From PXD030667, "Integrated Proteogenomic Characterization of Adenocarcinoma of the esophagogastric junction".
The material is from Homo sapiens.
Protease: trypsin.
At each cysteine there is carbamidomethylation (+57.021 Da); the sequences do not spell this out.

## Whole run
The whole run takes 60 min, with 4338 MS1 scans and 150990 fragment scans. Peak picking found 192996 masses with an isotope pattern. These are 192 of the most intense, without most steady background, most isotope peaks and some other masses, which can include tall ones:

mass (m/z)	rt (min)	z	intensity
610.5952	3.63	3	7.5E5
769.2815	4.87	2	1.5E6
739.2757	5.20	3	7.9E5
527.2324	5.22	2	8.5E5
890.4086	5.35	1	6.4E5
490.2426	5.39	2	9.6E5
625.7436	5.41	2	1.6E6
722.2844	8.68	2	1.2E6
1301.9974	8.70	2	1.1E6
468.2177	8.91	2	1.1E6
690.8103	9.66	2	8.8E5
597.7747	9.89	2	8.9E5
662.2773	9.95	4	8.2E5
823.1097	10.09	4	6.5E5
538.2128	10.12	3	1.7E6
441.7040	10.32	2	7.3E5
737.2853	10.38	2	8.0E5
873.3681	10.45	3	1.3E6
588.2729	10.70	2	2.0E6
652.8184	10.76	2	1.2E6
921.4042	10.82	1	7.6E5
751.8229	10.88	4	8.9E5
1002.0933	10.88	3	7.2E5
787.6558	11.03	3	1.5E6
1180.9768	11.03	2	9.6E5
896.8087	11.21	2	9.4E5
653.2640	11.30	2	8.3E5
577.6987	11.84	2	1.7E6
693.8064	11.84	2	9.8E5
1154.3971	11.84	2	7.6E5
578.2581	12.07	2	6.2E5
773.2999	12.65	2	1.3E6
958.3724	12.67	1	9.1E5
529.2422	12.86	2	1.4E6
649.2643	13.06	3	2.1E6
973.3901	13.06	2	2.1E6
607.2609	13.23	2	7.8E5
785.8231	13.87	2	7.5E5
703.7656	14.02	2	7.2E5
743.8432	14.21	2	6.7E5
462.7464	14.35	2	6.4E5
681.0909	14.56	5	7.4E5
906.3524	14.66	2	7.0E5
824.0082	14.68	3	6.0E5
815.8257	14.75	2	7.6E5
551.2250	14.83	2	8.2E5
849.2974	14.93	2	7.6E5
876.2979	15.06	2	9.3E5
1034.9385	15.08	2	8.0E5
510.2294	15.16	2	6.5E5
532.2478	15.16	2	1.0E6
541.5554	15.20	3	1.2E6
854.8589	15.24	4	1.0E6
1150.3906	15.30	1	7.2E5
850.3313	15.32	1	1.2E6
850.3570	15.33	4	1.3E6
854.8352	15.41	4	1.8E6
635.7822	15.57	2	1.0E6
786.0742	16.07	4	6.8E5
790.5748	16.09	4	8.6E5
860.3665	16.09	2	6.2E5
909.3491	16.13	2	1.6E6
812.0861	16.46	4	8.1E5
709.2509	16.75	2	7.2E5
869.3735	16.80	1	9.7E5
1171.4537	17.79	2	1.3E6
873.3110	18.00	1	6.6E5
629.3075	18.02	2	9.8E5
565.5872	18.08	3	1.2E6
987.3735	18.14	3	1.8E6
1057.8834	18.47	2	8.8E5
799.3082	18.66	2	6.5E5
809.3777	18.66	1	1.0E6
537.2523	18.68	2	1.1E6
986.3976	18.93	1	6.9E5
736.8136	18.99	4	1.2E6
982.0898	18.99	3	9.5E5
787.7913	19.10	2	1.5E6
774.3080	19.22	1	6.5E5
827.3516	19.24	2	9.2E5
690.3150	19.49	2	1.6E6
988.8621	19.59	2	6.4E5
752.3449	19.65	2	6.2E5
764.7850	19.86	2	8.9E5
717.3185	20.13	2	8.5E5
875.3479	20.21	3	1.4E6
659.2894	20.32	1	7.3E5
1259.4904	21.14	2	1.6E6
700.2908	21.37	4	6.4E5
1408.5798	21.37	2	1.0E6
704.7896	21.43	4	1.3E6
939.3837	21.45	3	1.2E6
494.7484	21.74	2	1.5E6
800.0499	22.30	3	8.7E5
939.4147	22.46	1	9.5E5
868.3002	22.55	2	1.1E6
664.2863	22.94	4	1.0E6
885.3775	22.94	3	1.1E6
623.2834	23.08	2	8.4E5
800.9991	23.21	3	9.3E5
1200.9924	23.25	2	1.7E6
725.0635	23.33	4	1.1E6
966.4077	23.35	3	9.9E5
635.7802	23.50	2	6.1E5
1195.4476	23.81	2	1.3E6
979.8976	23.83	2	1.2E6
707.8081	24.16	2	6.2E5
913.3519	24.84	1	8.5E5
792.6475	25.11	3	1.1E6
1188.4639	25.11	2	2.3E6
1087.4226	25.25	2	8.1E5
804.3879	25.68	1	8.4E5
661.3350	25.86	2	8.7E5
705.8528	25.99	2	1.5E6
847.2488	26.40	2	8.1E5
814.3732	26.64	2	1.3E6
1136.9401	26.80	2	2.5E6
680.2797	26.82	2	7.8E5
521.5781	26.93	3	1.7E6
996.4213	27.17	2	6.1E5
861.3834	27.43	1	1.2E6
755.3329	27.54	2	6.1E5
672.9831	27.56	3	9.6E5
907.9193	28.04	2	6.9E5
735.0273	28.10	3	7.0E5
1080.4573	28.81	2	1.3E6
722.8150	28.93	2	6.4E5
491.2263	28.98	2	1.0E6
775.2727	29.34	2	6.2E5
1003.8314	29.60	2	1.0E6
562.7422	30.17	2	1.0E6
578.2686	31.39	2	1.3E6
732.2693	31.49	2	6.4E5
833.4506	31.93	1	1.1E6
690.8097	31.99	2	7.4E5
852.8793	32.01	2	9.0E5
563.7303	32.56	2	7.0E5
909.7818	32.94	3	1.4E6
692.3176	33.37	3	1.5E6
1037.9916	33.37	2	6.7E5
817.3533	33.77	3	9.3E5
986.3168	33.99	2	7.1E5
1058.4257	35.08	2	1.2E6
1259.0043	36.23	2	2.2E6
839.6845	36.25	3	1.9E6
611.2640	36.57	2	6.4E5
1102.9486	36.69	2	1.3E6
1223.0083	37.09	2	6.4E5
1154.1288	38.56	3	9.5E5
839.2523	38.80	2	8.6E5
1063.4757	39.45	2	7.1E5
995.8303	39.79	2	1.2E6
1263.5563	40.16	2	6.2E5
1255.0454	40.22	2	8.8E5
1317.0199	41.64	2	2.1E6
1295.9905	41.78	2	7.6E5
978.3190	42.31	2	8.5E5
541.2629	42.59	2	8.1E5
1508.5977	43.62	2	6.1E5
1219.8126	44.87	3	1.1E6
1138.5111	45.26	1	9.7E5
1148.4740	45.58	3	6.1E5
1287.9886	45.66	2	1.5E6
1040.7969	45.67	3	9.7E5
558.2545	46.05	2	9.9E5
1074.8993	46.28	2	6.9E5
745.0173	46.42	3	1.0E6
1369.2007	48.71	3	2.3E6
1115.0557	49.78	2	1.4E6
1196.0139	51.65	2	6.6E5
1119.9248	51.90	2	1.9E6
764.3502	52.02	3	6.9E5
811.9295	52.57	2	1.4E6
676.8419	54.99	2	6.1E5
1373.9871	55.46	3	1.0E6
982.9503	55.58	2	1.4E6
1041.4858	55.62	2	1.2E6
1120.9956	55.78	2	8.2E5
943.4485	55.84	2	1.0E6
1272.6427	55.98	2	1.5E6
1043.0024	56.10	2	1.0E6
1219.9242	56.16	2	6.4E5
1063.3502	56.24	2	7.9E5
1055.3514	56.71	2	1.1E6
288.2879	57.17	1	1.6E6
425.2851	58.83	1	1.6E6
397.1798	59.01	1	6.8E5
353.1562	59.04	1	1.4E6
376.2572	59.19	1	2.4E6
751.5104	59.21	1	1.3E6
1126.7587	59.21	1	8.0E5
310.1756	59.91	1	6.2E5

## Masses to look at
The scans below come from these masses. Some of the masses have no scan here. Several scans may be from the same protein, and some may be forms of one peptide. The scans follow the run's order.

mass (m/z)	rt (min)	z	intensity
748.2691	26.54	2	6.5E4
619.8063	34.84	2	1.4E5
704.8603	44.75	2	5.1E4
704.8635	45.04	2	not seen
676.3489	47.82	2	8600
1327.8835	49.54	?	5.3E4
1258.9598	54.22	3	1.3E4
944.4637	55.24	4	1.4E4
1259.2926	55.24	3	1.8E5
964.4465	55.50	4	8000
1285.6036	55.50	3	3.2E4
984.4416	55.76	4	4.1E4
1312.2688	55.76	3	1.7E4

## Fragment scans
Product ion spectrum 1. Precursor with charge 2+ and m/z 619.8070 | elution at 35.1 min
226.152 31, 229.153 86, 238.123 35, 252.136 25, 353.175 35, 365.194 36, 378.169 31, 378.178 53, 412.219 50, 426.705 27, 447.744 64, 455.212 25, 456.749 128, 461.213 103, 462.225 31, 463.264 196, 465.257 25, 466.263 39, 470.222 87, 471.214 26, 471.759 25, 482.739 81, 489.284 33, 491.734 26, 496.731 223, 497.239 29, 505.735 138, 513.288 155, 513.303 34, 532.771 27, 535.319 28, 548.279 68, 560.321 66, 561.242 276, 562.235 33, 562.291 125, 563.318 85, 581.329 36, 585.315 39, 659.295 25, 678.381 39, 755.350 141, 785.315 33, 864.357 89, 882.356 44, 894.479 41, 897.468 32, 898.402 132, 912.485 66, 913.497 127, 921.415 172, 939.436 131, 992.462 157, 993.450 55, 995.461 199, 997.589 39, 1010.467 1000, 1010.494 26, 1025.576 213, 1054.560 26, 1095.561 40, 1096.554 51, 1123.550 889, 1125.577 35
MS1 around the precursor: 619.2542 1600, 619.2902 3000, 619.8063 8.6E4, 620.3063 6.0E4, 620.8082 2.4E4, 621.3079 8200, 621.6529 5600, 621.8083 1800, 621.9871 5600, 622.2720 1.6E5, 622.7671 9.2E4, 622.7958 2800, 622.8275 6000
Leading candidate: KPPGT(ph)PPPSALP
Confidence: almost certain
Fragment matches:
226.152  b2
229.153  y2
252.136  internal PPG
378.178  b7²⁺
426.705  b8²⁺
456.749  b10-H3PO4²⁺
461.213  b9-H2O²⁺
463.264  b5-H3PO4
466.263  y5-H2O
470.222  b9²⁺
496.731  b10-H2O²⁺
505.735  b10²⁺
513.288  b11-H3PO4²⁺
560.321  b6-H3PO4
561.242  b5
562.291  b11²⁺
563.318  y6-H2O
581.329  y6
678.381  y7
755.350  b7
898.402  y9-H2O
912.485  b10-H3PO4
921.415  b9-H2O
939.436  b9
992.462  b10-H2O
993.450  b10-NH3
995.461  y10-H2O
1010.467  b10
1025.576  b11-H3PO4
1095.561  a11
1123.550  b11

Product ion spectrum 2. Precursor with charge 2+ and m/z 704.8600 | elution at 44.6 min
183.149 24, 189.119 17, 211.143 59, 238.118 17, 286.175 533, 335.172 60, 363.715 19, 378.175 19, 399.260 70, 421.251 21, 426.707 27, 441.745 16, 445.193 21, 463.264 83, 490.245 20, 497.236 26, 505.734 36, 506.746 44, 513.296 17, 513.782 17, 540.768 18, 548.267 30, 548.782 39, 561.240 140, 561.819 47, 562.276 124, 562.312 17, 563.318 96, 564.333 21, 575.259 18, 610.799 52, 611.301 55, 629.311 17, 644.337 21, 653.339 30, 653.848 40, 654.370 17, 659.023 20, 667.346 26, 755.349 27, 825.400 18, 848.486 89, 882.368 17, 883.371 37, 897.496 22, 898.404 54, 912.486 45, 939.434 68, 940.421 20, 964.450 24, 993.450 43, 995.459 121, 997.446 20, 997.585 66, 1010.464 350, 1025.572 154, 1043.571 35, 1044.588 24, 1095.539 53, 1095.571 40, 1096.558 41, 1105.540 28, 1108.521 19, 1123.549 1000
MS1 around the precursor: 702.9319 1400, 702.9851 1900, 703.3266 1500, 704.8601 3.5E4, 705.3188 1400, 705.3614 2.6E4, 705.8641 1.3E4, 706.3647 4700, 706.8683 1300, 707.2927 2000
Compared with scan 1, the neutral mass is about 170.11 Da heavier. Recurring here: scan 1's b5, b7, b7²⁺, b8²⁺, b9, b10, b10²⁺ and b11. Shifted by that mass: scan 1's y2 to 399.260 (y4 here), y7 to 848.486 (y9 here).
Leading candidate: KPPGT(ph)PPPSALPLG
Confidence: almost certain
Fragment matches:
183.149  internal LP-CO
189.119  y2
211.143  internal LP
286.175  y3
378.175  b7²⁺
399.260  y4
426.707  b8²⁺
463.264  b5-H3PO4
505.734  b10²⁺
513.296  b11-H3PO4²⁺
561.240  b5
561.819  b12-H3PO4²⁺
562.276  b11²⁺
563.318  internal PPPSAL
610.799  b12²⁺
611.301  b12²⁺ 13C
654.370  y7
667.346  b13²⁺
755.349  b7
848.486  y9
912.486  b10-H3PO4
939.434  b9
993.450  b10-NH3
1010.464  b10
1025.572  b11-H3PO4
1105.540  b11-H2O
1123.549  b11

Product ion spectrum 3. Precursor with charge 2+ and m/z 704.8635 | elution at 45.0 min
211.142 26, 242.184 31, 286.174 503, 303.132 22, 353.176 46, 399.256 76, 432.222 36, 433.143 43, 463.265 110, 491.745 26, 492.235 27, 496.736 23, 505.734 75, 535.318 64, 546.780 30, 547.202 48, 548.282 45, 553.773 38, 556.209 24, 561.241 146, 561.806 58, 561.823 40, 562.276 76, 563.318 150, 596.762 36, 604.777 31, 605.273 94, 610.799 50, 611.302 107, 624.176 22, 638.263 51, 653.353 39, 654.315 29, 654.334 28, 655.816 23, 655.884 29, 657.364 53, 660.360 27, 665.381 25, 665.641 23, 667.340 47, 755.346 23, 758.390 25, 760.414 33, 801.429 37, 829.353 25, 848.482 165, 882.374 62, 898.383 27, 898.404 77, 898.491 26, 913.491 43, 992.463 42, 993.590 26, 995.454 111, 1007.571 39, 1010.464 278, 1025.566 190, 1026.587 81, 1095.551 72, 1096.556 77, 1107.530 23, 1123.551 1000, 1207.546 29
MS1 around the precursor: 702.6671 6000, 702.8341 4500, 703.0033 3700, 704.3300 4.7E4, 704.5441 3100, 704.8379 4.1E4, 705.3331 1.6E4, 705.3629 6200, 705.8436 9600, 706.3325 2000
The same precursor as scan 2 and at about the same time. Shared peaks include scan 2's b10²⁺, b11, b11²⁺, b12²⁺, b13²⁺, y3, y4 and y9.
Leading candidate: KPPGT(ph)PPPSALPLG
Confidence: highly likely
Fragment matches:
211.142  internal LP
286.174  y3
353.176  internal PPSA
399.256  y4
433.143  internal PPGT(ph)
463.265  b5-H3PO4
496.736  b10-H2O²⁺
505.734  b10²⁺
561.241  b5
561.823  b12-H3PO4²⁺
562.276  b11²⁺
563.318  internal PPPSAL
610.799  b12²⁺
657.364  b7-H3PO4
667.340  b13²⁺
755.346  b7
848.482  y9
992.463  b10-H2O
1010.464  b10
1025.566  b11-H3PO4
1095.551  a11
1096.556  a11 13C
1123.551  b11

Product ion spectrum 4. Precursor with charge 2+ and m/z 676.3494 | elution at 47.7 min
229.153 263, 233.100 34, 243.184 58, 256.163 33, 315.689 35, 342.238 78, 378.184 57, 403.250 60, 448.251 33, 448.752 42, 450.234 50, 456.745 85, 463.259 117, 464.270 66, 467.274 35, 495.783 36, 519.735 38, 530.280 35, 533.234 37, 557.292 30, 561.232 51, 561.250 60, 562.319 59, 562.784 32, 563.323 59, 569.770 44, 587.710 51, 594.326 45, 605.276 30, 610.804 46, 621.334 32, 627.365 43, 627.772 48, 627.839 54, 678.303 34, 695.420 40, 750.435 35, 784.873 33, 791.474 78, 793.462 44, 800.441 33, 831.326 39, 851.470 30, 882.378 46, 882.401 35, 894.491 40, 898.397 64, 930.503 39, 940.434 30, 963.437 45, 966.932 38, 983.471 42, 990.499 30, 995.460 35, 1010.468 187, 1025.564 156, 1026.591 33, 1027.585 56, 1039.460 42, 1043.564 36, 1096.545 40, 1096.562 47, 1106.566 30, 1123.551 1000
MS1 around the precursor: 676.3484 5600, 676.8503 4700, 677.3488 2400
Relative to scan 2, this peptide measures about 57.02 Da lighter. Recurring here: scan 2's b5, b7²⁺, b10, b11 and b12²⁺. Moved by the same mass: that scan's y3 to 229.153 (y2 here), y4 to 342.238 (y3 here), y9 to 791.474 (y8 here).
Leading candidate: KPPGT(ph)PPPSALPL
Confidence: about even
Fragment matches:
229.153  y2
342.238  y3
378.184  b7²⁺
450.234  internal PPPSA
456.745  b10-H3PO4²⁺
463.259  b5-H3PO4
561.250  b5
610.804  b12²⁺
627.365  parent-H3PO4²⁺
791.474  y8
1010.468  b10
1025.564  b11-H3PO4
1123.551  b11

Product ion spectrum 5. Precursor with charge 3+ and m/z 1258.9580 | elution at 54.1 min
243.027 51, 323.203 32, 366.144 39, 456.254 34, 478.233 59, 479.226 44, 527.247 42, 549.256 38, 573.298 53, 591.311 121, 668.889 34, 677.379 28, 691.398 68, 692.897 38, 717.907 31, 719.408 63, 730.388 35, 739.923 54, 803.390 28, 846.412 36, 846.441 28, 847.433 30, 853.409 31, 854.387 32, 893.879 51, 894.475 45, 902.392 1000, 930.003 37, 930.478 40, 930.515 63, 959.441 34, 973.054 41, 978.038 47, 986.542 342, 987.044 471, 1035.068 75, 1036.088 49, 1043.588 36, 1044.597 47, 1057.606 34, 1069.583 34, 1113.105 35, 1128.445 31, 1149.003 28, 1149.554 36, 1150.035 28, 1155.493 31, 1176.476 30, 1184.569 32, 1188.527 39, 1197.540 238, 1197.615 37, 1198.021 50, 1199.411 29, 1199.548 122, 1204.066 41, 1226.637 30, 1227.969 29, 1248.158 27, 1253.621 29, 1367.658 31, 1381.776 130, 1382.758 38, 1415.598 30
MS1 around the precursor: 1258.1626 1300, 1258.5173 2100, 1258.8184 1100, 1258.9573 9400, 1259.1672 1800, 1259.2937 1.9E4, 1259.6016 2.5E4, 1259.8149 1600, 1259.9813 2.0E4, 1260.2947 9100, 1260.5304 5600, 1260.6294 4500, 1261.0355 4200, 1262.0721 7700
Leading candidate: KPPGTPPPSALPLGAPPPDALPPGPTPEDS(ph)PSLETGSR
Confidence: more likely than not
Also possible: PKPGTPPPSALPLGAPPPDALPPGPTPEDS(ph)PSLETGSR - less likely
Fragment matches, assuming the first:
323.203  b3
549.256  y5
591.311  internal PPPDAL
691.398  b15²⁺
739.923  b16²⁺
846.441  y8
853.409  y17-H3PO4²⁺
893.879  y17-NH3²⁺
894.475  b19²⁺
902.392  y17²⁺
930.003  b20²⁺
930.515  b10
978.038  b21-NH3²⁺
986.542  b21²⁺
987.044  b21²⁺ 13C
1035.068  b22²⁺
1043.588  b11
1044.597  b11 13C
1128.445  y10
1149.003  y22²⁺
1188.527  y23-H2O²⁺
1197.540  y23²⁺
1381.776  b15

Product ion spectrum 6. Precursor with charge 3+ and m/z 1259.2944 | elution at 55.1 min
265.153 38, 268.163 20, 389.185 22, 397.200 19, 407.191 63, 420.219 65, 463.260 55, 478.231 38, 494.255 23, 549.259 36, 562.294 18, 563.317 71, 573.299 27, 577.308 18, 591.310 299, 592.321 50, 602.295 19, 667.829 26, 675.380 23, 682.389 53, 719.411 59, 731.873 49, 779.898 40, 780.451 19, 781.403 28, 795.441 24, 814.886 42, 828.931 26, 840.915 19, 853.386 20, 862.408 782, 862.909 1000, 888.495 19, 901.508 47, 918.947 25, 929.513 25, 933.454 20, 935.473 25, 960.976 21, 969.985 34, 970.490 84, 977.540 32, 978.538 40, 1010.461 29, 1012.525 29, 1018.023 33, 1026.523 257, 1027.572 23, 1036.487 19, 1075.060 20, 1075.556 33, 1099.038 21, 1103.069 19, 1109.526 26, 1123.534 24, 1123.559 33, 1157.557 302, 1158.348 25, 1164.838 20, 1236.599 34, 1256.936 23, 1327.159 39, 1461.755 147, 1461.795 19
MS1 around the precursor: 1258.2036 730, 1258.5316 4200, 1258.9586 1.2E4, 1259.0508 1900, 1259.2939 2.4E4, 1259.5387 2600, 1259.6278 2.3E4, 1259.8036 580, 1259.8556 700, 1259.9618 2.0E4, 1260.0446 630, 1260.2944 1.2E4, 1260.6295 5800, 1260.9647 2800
Leading candidate: KPPGTPPPS(ph)ALPLGAPPPDALPPGPTPEDSPSLETGSR as its M+1 isotope
Confidence: about even
Also possible: KPPGT(ph)PPPSALPLGAPPPDALPPGPTPEDSPSLETGSR as its M+1 isotope - less likely
Fragment matches, assuming the first:
268.163  internal PLG
407.191  internal PPPD
420.219  y4
463.260  b5-H2O
478.231  internal PPPDA
494.255  internal PPDAL
549.259  y5
591.310  internal PPPDAL
602.295  b12-NH3²⁺
675.380  b7
682.389  b15-H3PO4²⁺
779.898  b16²⁺
853.386  y17-H2O²⁺
862.408  y17²⁺
862.909  y17²⁺ 13C
918.947  y18²⁺
933.454  y9
960.976  b20-H2O²⁺
969.985  b20²⁺
970.490  b20²⁺ 13C
977.540  b21-H3PO4²⁺
1010.461  b10
1018.023  b21-NH3²⁺
1026.523  b21²⁺
1075.060  b22²⁺
1075.556  b22²⁺ 13C
1123.559  b11
1157.557  y23²⁺
1461.755  b15

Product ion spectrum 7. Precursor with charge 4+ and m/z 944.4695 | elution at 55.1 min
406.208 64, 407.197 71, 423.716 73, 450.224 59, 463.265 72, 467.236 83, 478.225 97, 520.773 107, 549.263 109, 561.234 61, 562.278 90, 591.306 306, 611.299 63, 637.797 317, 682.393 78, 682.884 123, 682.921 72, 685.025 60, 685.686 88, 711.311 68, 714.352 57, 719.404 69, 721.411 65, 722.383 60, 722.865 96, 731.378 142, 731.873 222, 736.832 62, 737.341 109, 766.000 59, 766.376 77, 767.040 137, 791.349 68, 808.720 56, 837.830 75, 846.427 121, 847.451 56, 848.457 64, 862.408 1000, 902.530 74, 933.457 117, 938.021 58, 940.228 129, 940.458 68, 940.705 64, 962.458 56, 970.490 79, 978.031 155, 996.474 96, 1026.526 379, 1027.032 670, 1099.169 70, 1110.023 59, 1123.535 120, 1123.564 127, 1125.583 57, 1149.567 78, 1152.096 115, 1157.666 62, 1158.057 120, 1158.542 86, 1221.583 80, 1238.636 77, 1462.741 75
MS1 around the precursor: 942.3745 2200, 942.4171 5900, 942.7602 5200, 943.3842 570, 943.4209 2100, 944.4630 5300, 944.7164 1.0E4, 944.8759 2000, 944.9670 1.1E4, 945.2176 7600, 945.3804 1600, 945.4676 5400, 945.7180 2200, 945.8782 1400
Against scan 3, this peptide measures about 2366.14 Da heavier. Recurring here: scan 3's b5, b11 and b11²⁺.
Leading candidate: KPPGT(ph)PPPSALPLGAPPPDALPPGPTPEDSPSLETGSR
Confidence: more likely than not
Also possible: KPPGTPPPS(ph)ALPLGAPPPDALPPGPTPEDSPSLETGSR - less likely
Fragment matches, assuming the first:
423.716  y8²⁺
463.265  b5-H3PO4
467.236  y9²⁺
478.225  internal PPPDA
549.263  y5
561.234  b5
562.278  b11²⁺
637.797  y12²⁺
682.393  b15-H3PO4²⁺
722.383  b15-H2O²⁺
722.865  b15-NH3²⁺
731.378  b15²⁺
731.873  b15²⁺ 13C
737.341  b7-H2O
846.427  y8
862.408  y17²⁺
933.457  y9
940.228  parent-NH3⁴⁺
1026.526  b21²⁺
1027.032  b21²⁺ 13C
1123.564  b11
1152.096  b24²⁺
1221.583  y25²⁺

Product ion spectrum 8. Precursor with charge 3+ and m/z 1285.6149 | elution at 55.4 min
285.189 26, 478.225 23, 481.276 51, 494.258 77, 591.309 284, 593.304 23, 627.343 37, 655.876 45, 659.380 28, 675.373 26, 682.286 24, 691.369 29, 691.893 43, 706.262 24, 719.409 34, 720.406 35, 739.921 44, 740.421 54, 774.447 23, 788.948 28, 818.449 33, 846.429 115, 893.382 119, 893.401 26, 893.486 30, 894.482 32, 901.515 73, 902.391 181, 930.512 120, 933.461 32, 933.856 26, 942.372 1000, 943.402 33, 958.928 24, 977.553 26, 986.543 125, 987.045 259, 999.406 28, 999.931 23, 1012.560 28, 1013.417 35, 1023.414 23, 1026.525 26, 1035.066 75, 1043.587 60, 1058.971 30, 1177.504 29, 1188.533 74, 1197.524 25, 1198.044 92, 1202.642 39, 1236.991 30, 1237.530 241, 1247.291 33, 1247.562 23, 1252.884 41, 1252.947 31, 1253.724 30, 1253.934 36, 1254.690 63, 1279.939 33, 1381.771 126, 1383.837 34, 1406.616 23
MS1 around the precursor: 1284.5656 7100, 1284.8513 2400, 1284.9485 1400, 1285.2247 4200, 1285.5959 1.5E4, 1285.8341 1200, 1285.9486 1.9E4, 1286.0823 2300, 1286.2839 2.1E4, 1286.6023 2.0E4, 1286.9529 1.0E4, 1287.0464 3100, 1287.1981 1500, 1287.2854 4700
Leading candidate: KPPGTPPPSALPLGAPPPDALPPGPT(ph)PEDS(ph)PSLETGSR
Confidence: highly likely
Fragment matches:
478.225  internal PPPDA
481.276  b5
494.258  internal PPDAL
591.309  internal PPPDAL
655.876  b14²⁺
675.373  b7
739.921  b16²⁺
740.421  b16²⁺ 13C
846.429  y8
893.382  y17-H3PO4²⁺
894.482  b19²⁺
930.512  b10
933.856  y17-NH3²⁺
942.372  y17²⁺
977.553  b21-H2O²⁺
986.543  b21²⁺
987.045  b21²⁺ 13C
1013.417  y9
1035.066  b22²⁺
1043.587  b11
1188.533  y23-H3PO4²⁺
1237.530  y23²⁺
1252.947  parent-H3PO4³⁺
1253.724  b13
1279.939  parent-NH3³⁺
1381.771  b15
1406.616  y27²⁺

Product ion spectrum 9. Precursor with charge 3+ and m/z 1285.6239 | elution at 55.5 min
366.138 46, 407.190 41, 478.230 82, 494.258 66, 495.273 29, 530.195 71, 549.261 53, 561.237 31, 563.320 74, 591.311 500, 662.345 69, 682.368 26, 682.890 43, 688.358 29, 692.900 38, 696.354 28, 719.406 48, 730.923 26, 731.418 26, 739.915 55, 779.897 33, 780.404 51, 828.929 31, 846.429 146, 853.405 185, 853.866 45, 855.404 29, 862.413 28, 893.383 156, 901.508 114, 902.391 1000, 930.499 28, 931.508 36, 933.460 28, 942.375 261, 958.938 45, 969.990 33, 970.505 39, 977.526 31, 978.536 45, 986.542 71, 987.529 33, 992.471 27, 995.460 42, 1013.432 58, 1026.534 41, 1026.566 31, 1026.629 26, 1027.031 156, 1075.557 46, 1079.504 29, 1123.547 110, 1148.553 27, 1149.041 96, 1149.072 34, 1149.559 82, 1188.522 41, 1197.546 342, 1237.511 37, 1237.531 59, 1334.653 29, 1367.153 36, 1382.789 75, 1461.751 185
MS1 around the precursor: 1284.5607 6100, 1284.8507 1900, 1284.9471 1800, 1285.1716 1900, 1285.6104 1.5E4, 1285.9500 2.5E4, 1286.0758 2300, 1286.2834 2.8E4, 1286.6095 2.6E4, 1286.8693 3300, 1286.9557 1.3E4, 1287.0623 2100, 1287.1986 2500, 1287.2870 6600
Leading candidate: KPPGT(ph)PPPSALPLGAPPPDALPPGPTPEDS(ph)PSLETGSR
Confidence: more likely than not
Also possible: KPPGTPPPS(ph)ALPLGAPPPDALPPGPTPEDS(ph)PSLETGSR - less likely
Fragment matches, assuming the first:
407.190  internal PPPD
478.230  internal PPPDA
494.258  internal PPDAL
549.261  y5
561.237  b5
563.320  internal PPPSAL
591.311  internal PPPDAL
662.345  y6
730.923  b16-H3PO4²⁺
731.418  b16-H3PO4²⁺ 13C
779.897  b16²⁺
780.404  b16²⁺ 13C
846.429  y8
853.405  y17-H3PO4²⁺
853.866  y16²⁺
893.383  y17-H2O²⁺
902.391  y17²⁺
958.938  y18²⁺
969.990  b20²⁺
992.471  b10-H2O
1013.432  y9
1026.534  b21²⁺
1123.547  b11
1148.553  y23-H3PO4²⁺
1197.546  y23²⁺
1461.751  b15

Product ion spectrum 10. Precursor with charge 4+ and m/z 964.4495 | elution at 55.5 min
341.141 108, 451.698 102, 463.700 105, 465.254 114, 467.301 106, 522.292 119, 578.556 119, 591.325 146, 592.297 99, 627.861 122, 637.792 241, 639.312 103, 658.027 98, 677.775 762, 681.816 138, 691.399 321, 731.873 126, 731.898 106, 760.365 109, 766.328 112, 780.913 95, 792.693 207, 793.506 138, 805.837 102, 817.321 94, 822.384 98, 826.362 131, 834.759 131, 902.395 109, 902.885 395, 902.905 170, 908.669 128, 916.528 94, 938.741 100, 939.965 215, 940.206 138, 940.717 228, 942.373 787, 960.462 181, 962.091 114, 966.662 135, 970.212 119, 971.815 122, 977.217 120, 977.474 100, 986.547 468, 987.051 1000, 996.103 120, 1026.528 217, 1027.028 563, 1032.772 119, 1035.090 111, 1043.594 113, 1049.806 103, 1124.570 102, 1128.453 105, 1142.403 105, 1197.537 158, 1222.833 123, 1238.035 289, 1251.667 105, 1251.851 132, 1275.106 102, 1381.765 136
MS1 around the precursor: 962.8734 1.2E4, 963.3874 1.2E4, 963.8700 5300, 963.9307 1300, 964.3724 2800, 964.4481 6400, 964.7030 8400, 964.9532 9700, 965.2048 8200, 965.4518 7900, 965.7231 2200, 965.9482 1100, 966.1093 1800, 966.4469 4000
Leading candidate: KPPGTPPPSALPLGAPPPDALPPGPT(ph)PEDSPSLET(ph)GSR
Confidence: less likely
Also possible: KPPGTPPPSALPLGAPPPDALPPGPT(ph)PEDSPSLETGS(ph)R - less likely; KPPGTPPPSALPLGAPPPDALPPGPT(ph)PEDSPS(ph)LETGSR - less likely
Fragment matches, assuming the first:
463.700  y8²⁺
522.292  b11²⁺
677.775  y12²⁺
691.399  b15²⁺
939.965  parent-H3PO4⁴⁺
942.373  y17²⁺
986.547  b21²⁺
987.051  b21²⁺ 13C
1035.090  b22²⁺
1043.594  b11
1128.453  y10
1381.765  b15

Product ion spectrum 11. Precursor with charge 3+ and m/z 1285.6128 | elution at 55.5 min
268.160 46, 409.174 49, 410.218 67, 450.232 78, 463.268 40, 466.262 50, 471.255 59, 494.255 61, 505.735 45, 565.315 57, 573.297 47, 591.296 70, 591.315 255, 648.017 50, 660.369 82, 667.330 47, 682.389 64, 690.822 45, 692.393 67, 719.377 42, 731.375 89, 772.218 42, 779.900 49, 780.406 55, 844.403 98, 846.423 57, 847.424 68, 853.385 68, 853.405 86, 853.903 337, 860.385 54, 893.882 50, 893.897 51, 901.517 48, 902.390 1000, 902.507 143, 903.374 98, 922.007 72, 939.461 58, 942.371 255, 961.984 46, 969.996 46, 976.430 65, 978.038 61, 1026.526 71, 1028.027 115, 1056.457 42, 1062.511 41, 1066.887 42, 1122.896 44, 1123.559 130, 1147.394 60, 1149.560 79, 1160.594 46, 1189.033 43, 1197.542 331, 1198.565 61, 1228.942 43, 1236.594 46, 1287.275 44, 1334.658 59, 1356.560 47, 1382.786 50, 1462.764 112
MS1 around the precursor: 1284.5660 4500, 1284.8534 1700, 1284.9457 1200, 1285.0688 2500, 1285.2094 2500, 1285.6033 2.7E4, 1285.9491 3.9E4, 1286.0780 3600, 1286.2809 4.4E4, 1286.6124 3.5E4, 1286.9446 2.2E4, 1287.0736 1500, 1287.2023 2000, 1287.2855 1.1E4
Leading candidate: KPPGT(ph)PPPSALPLGAPPPDALPPGPTPEDS(ph)PSLETGSR
Confidence: less likely
Also possible: KPPGTPPPS(ph)ALPLGAPPPDALPPGPTPEDS(ph)PSLETGSR - less likely; KPPGT(ph)PPPSALPLGAPPPDALPPGPT(ph)PEDSPSLETGSR - less likely
Fragment matches, assuming the first:
450.232  internal PPPSA
463.268  b5-H3PO4
466.262  internal PPSAL
494.255  internal PPDAL
505.735  b10²⁺
682.389  b15-H3PO4²⁺
731.375  b15²⁺
779.900  b16²⁺
780.406  b16²⁺ 13C
846.423  y8
853.405  y17-H3PO4²⁺
893.882  y17-NH3²⁺
902.390  y17²⁺
1026.526  b21²⁺
1123.559  b11
1189.033  y23-NH3²⁺
1197.542  y23²⁺

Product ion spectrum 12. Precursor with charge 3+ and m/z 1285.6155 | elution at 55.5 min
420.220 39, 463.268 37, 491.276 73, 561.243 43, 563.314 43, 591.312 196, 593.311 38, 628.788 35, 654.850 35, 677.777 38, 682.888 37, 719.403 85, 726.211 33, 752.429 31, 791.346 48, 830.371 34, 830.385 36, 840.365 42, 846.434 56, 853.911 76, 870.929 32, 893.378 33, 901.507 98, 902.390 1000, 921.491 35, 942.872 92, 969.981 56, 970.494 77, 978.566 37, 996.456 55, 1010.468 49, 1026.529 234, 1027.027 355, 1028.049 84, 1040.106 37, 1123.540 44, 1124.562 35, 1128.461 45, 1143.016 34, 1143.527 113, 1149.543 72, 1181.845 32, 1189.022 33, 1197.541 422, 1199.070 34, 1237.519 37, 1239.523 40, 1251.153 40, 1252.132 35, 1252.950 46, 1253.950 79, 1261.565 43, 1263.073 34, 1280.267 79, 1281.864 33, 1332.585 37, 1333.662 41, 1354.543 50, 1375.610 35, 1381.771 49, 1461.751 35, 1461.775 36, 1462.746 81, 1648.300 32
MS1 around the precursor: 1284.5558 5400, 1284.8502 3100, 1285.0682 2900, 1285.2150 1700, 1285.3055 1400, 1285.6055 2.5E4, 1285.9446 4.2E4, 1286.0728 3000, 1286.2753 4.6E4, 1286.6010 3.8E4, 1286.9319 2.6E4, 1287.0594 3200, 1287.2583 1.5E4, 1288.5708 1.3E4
Relative to scan 3, the neutral mass is about 2446.11 Da heavier. Recurring here: scan 3's b5, b10 and b11.
Leading candidate: KPPGT(ph)PPPSALPLGAPPPDALPPGPTPEDS(ph)PSLETGSR
Confidence: highly likely
Fragment matches:
420.220  y4
463.268  b5-H3PO4
561.243  b5
563.314  internal PPPSAL
591.312  internal PPPDAL
628.788  y12-H3PO4²⁺
677.777  y12²⁺
846.434  y8
893.378  y17-H2O²⁺
902.390  y17²⁺
969.981  b20²⁺
1010.468  b10
1026.529  b21²⁺
1027.027  b21²⁺ 13C
1123.540  b11
1128.461  y10
1189.022  y23-NH3²⁺
1197.541  y23²⁺
1251.153  b26²⁺
1252.950  parent-H3PO4³⁺
1261.565  y25²⁺
1354.543  y12
1461.751  b15

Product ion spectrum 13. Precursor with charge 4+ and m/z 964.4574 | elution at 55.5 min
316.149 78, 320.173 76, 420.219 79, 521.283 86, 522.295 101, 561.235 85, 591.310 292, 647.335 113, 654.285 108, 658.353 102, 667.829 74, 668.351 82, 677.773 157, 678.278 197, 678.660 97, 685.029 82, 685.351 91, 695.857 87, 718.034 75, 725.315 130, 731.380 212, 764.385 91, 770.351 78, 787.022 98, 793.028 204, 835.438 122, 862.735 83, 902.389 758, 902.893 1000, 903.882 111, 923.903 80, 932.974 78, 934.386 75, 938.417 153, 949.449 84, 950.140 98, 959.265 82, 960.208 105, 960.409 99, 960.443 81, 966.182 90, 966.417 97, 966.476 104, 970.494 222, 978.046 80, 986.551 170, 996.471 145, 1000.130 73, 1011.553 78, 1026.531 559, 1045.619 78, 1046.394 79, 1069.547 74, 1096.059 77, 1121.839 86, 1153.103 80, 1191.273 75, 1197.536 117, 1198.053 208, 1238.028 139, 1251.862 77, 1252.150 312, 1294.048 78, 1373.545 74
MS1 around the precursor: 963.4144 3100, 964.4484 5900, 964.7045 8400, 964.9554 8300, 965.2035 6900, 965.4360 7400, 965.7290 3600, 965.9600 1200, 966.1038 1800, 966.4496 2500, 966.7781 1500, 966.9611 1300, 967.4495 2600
Leading candidate: KPPGT(ph)PPPSALPLGAPPPDALPPGPTPEDS(ph)PSLETGSR
Confidence: less likely
Also possible: KPPGTPPPS(ph)ALPLGAPPPDALPPGPTPEDS(ph)PSLETGSR - less likely; KPPGT(ph)PPPSALPLGAPPPDALPPGPTPEDSPS(ph)LETGSR - less likely; KPPGTPPPS(ph)ALPLGAPPPDALPPGPTPEDSPS(ph)LETGSR - less likely
Fragment matches, assuming the first:
420.219  y4
561.235  b5
591.310  internal PPPDAL
658.353  b13-H2O²⁺
677.773  y12²⁺
678.278  y12²⁺ 13C
695.857  b14²⁺
731.380  b15²⁺
902.389  y17²⁺
902.893  y17²⁺ 13C
960.208  parent-NH3⁴⁺
1026.531  b21²⁺
1197.536  y23²⁺

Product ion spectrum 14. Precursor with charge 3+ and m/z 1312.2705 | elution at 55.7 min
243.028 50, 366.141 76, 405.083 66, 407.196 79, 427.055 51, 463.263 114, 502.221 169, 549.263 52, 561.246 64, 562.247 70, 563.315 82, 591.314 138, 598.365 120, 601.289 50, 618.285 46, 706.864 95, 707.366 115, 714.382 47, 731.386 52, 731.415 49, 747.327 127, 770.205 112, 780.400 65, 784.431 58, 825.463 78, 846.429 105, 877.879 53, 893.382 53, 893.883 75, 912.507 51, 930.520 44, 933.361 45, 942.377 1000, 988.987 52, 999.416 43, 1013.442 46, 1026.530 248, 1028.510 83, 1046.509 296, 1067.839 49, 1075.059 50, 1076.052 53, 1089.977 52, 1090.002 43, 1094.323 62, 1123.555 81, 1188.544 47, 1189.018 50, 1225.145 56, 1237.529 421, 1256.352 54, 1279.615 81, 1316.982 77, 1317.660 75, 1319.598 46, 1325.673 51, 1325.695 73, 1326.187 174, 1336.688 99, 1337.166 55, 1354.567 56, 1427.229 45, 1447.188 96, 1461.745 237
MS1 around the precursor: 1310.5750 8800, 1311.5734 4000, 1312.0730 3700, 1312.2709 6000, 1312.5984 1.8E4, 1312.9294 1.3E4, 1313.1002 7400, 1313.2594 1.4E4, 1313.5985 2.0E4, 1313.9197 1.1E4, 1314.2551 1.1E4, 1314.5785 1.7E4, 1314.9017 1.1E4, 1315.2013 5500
Compared with scan 12, the neutral mass is about 79.96 Da heavier. Shared peaks include scan 12's b5, b11, b15, b21²⁺, y8 and y12. Moved by the same mass, divided by the ion's charge: scan 12's y17²⁺ to 942.377, y23²⁺ to 1237.529.
Leading candidate: KPPGT(ph)PPPSALPLGAPPPDALPPGPT(ph)PEDS(ph)PSLETGSR
Confidence: more likely than not
Also possible: KPPGTPPPS(ph)ALPLGAPPPDALPPGPT(ph)PEDS(ph)PSLETGSR - less likely
Fragment matches, assuming the first:
407.196  internal PPPD
463.263  b5-H3PO4
549.263  y5
561.246  b5
563.315  internal PPPSAL
591.314  internal PPPDAL
731.386  b15²⁺
846.429  y8
893.382  y17-H3PO4²⁺
893.883  y17-H3PO4²⁺ 13C
912.507  b10-H3PO4
933.361  y17-H2O²⁺
942.377  y17²⁺
1013.442  y9
1026.530  b21²⁺
1075.059  b22²⁺
1123.555  b11
1188.544  y23-H3PO4²⁺
1189.018  y22²⁺
1237.529  y23²⁺
1279.615  parent-H3PO4³⁺
1354.567  y12
1461.745  b15

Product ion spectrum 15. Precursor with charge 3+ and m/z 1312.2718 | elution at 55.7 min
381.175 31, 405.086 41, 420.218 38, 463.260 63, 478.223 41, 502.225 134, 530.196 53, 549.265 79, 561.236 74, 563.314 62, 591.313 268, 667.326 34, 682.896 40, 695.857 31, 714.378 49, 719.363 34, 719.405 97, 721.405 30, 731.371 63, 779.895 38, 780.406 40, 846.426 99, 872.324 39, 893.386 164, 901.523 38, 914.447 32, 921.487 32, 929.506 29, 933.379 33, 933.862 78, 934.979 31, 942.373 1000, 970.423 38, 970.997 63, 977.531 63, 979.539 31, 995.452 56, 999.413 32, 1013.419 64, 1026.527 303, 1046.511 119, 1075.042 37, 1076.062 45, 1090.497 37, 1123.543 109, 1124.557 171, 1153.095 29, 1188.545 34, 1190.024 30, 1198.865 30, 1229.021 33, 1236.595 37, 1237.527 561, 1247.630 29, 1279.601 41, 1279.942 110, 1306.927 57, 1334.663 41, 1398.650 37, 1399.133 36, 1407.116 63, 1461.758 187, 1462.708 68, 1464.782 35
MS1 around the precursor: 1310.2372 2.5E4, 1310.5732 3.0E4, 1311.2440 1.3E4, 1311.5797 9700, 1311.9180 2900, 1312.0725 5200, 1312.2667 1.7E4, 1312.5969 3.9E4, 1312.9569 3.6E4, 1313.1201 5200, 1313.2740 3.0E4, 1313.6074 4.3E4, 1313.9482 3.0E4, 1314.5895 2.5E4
Against scan 12, this peptide measures about 79.97 Da heavier. The peaks in common include scan 12's b5, b11, b15, b21²⁺, y4 and y8. Moved by the same mass, divided by the ion's charge: scan 12's y17²⁺ to 942.373, y23²⁺ to 1237.527.
Leading candidate: KPPGT(ph)PPPSALPLGAPPPDALPPGPT(ph)PEDS(ph)PSLETGSR
Confidence: more likely than not
Also possible: KPPGTPPPS(ph)ALPLGAPPPDALPPGPT(ph)PEDS(ph)PSLETGSR - less likely
Fragment matches, assuming the first:
381.175  internal PPDA
420.218  y4
463.260  b5-H3PO4
478.223  internal PPPDA
530.196  internal PPGT(ph)P
549.265  y5
561.236  b5
563.314  internal PPPSAL
591.313  internal PPPDAL
695.857  b14²⁺
731.371  b15²⁺
779.895  b16²⁺
846.426  y8
893.386  y17-H3PO4²⁺
933.379  y17-H2O²⁺
933.862  y17-NH3²⁺
942.373  y17²⁺
977.531  b21-H3PO4²⁺
1013.419  y9
1026.527  b21²⁺
1075.042  b22²⁺
1123.543  b11
1188.545  y23-H3PO4²⁺
1229.021  y23-NH3²⁺
1237.527  y23²⁺
1279.601  parent-H3PO4³⁺
1279.942  parent-H3PO4³⁺ 13C
1461.758  b15

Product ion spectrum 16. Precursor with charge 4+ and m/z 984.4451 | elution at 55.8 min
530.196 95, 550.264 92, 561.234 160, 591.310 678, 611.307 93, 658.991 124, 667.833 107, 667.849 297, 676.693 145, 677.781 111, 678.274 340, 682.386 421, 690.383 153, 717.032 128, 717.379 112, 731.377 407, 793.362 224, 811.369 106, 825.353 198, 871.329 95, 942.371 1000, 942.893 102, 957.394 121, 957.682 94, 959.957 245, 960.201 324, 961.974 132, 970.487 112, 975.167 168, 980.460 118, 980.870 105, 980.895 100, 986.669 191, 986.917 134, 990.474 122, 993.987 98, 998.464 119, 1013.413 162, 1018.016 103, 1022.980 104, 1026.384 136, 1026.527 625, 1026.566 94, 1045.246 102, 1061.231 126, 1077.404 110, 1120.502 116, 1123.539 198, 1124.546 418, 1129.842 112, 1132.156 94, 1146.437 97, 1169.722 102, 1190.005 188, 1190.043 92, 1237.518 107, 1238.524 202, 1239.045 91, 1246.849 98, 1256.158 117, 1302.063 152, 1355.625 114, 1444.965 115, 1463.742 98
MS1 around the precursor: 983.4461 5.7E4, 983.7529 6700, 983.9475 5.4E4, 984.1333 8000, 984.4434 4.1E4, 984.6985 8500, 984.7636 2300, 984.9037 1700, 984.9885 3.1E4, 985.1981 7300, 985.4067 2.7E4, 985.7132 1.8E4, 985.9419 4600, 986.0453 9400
Leading candidate: no confident match

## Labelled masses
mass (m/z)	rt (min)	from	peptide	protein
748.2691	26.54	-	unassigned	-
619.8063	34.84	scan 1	KPPGT(ph)PPPSALP	GORASP1
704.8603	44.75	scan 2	KPPGT(ph)PPPSALPLG	GORASP1
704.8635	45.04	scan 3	KPPGT(ph)PPPSALPLG	GORASP1
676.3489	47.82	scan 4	KPPGT(ph)PPPSALPL (uncertain)	GORASP1, if the peptide is right
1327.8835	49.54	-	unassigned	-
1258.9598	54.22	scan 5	KPPGTPPPSALPLGAPPPDALPPGPTPEDS(ph)PSLETGSR (uncertain)	GORASP1, if the peptide is right
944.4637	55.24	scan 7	KPPGT(ph)PPPSALPLGAPPPDALPPGPTPEDSPSLETGSR (site uncertain)	GORASP1
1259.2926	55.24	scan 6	KPPGTPPPS(ph)ALPLGAPPPDALPPGPTPEDSPSLETGSR as its M+1 isotope (site uncertain)	GORASP1
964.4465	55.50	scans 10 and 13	KPPGT(ph)PPPSALPLGAPPPDALPPGPTPEDS(ph)PSLETGSR (only a guess)	GORASP1, if the peptide is right
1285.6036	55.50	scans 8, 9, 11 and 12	KPPGT(ph)PPPSALPLGAPPPDALPPGPTPEDS(ph)PSLETGSR	GORASP1
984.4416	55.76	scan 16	unassigned	-
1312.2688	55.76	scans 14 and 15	KPPGT(ph)PPPSALPLGAPPPDALPPGPT(ph)PEDS(ph)PSLETGSR (uncertain)	GORASP1, if the peptide is right

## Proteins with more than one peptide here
- Scans 1, 2, 3, 6, 7, 8, 9 and 12: 3 peptides of Golgi reassembly-stacking protein 1 (GORASP1, Q9BQQ3). These scans cover residues 212-249 of its 440 residues. Scans 4, 5, 10, 11, 13, 14 and 15 may belong here too.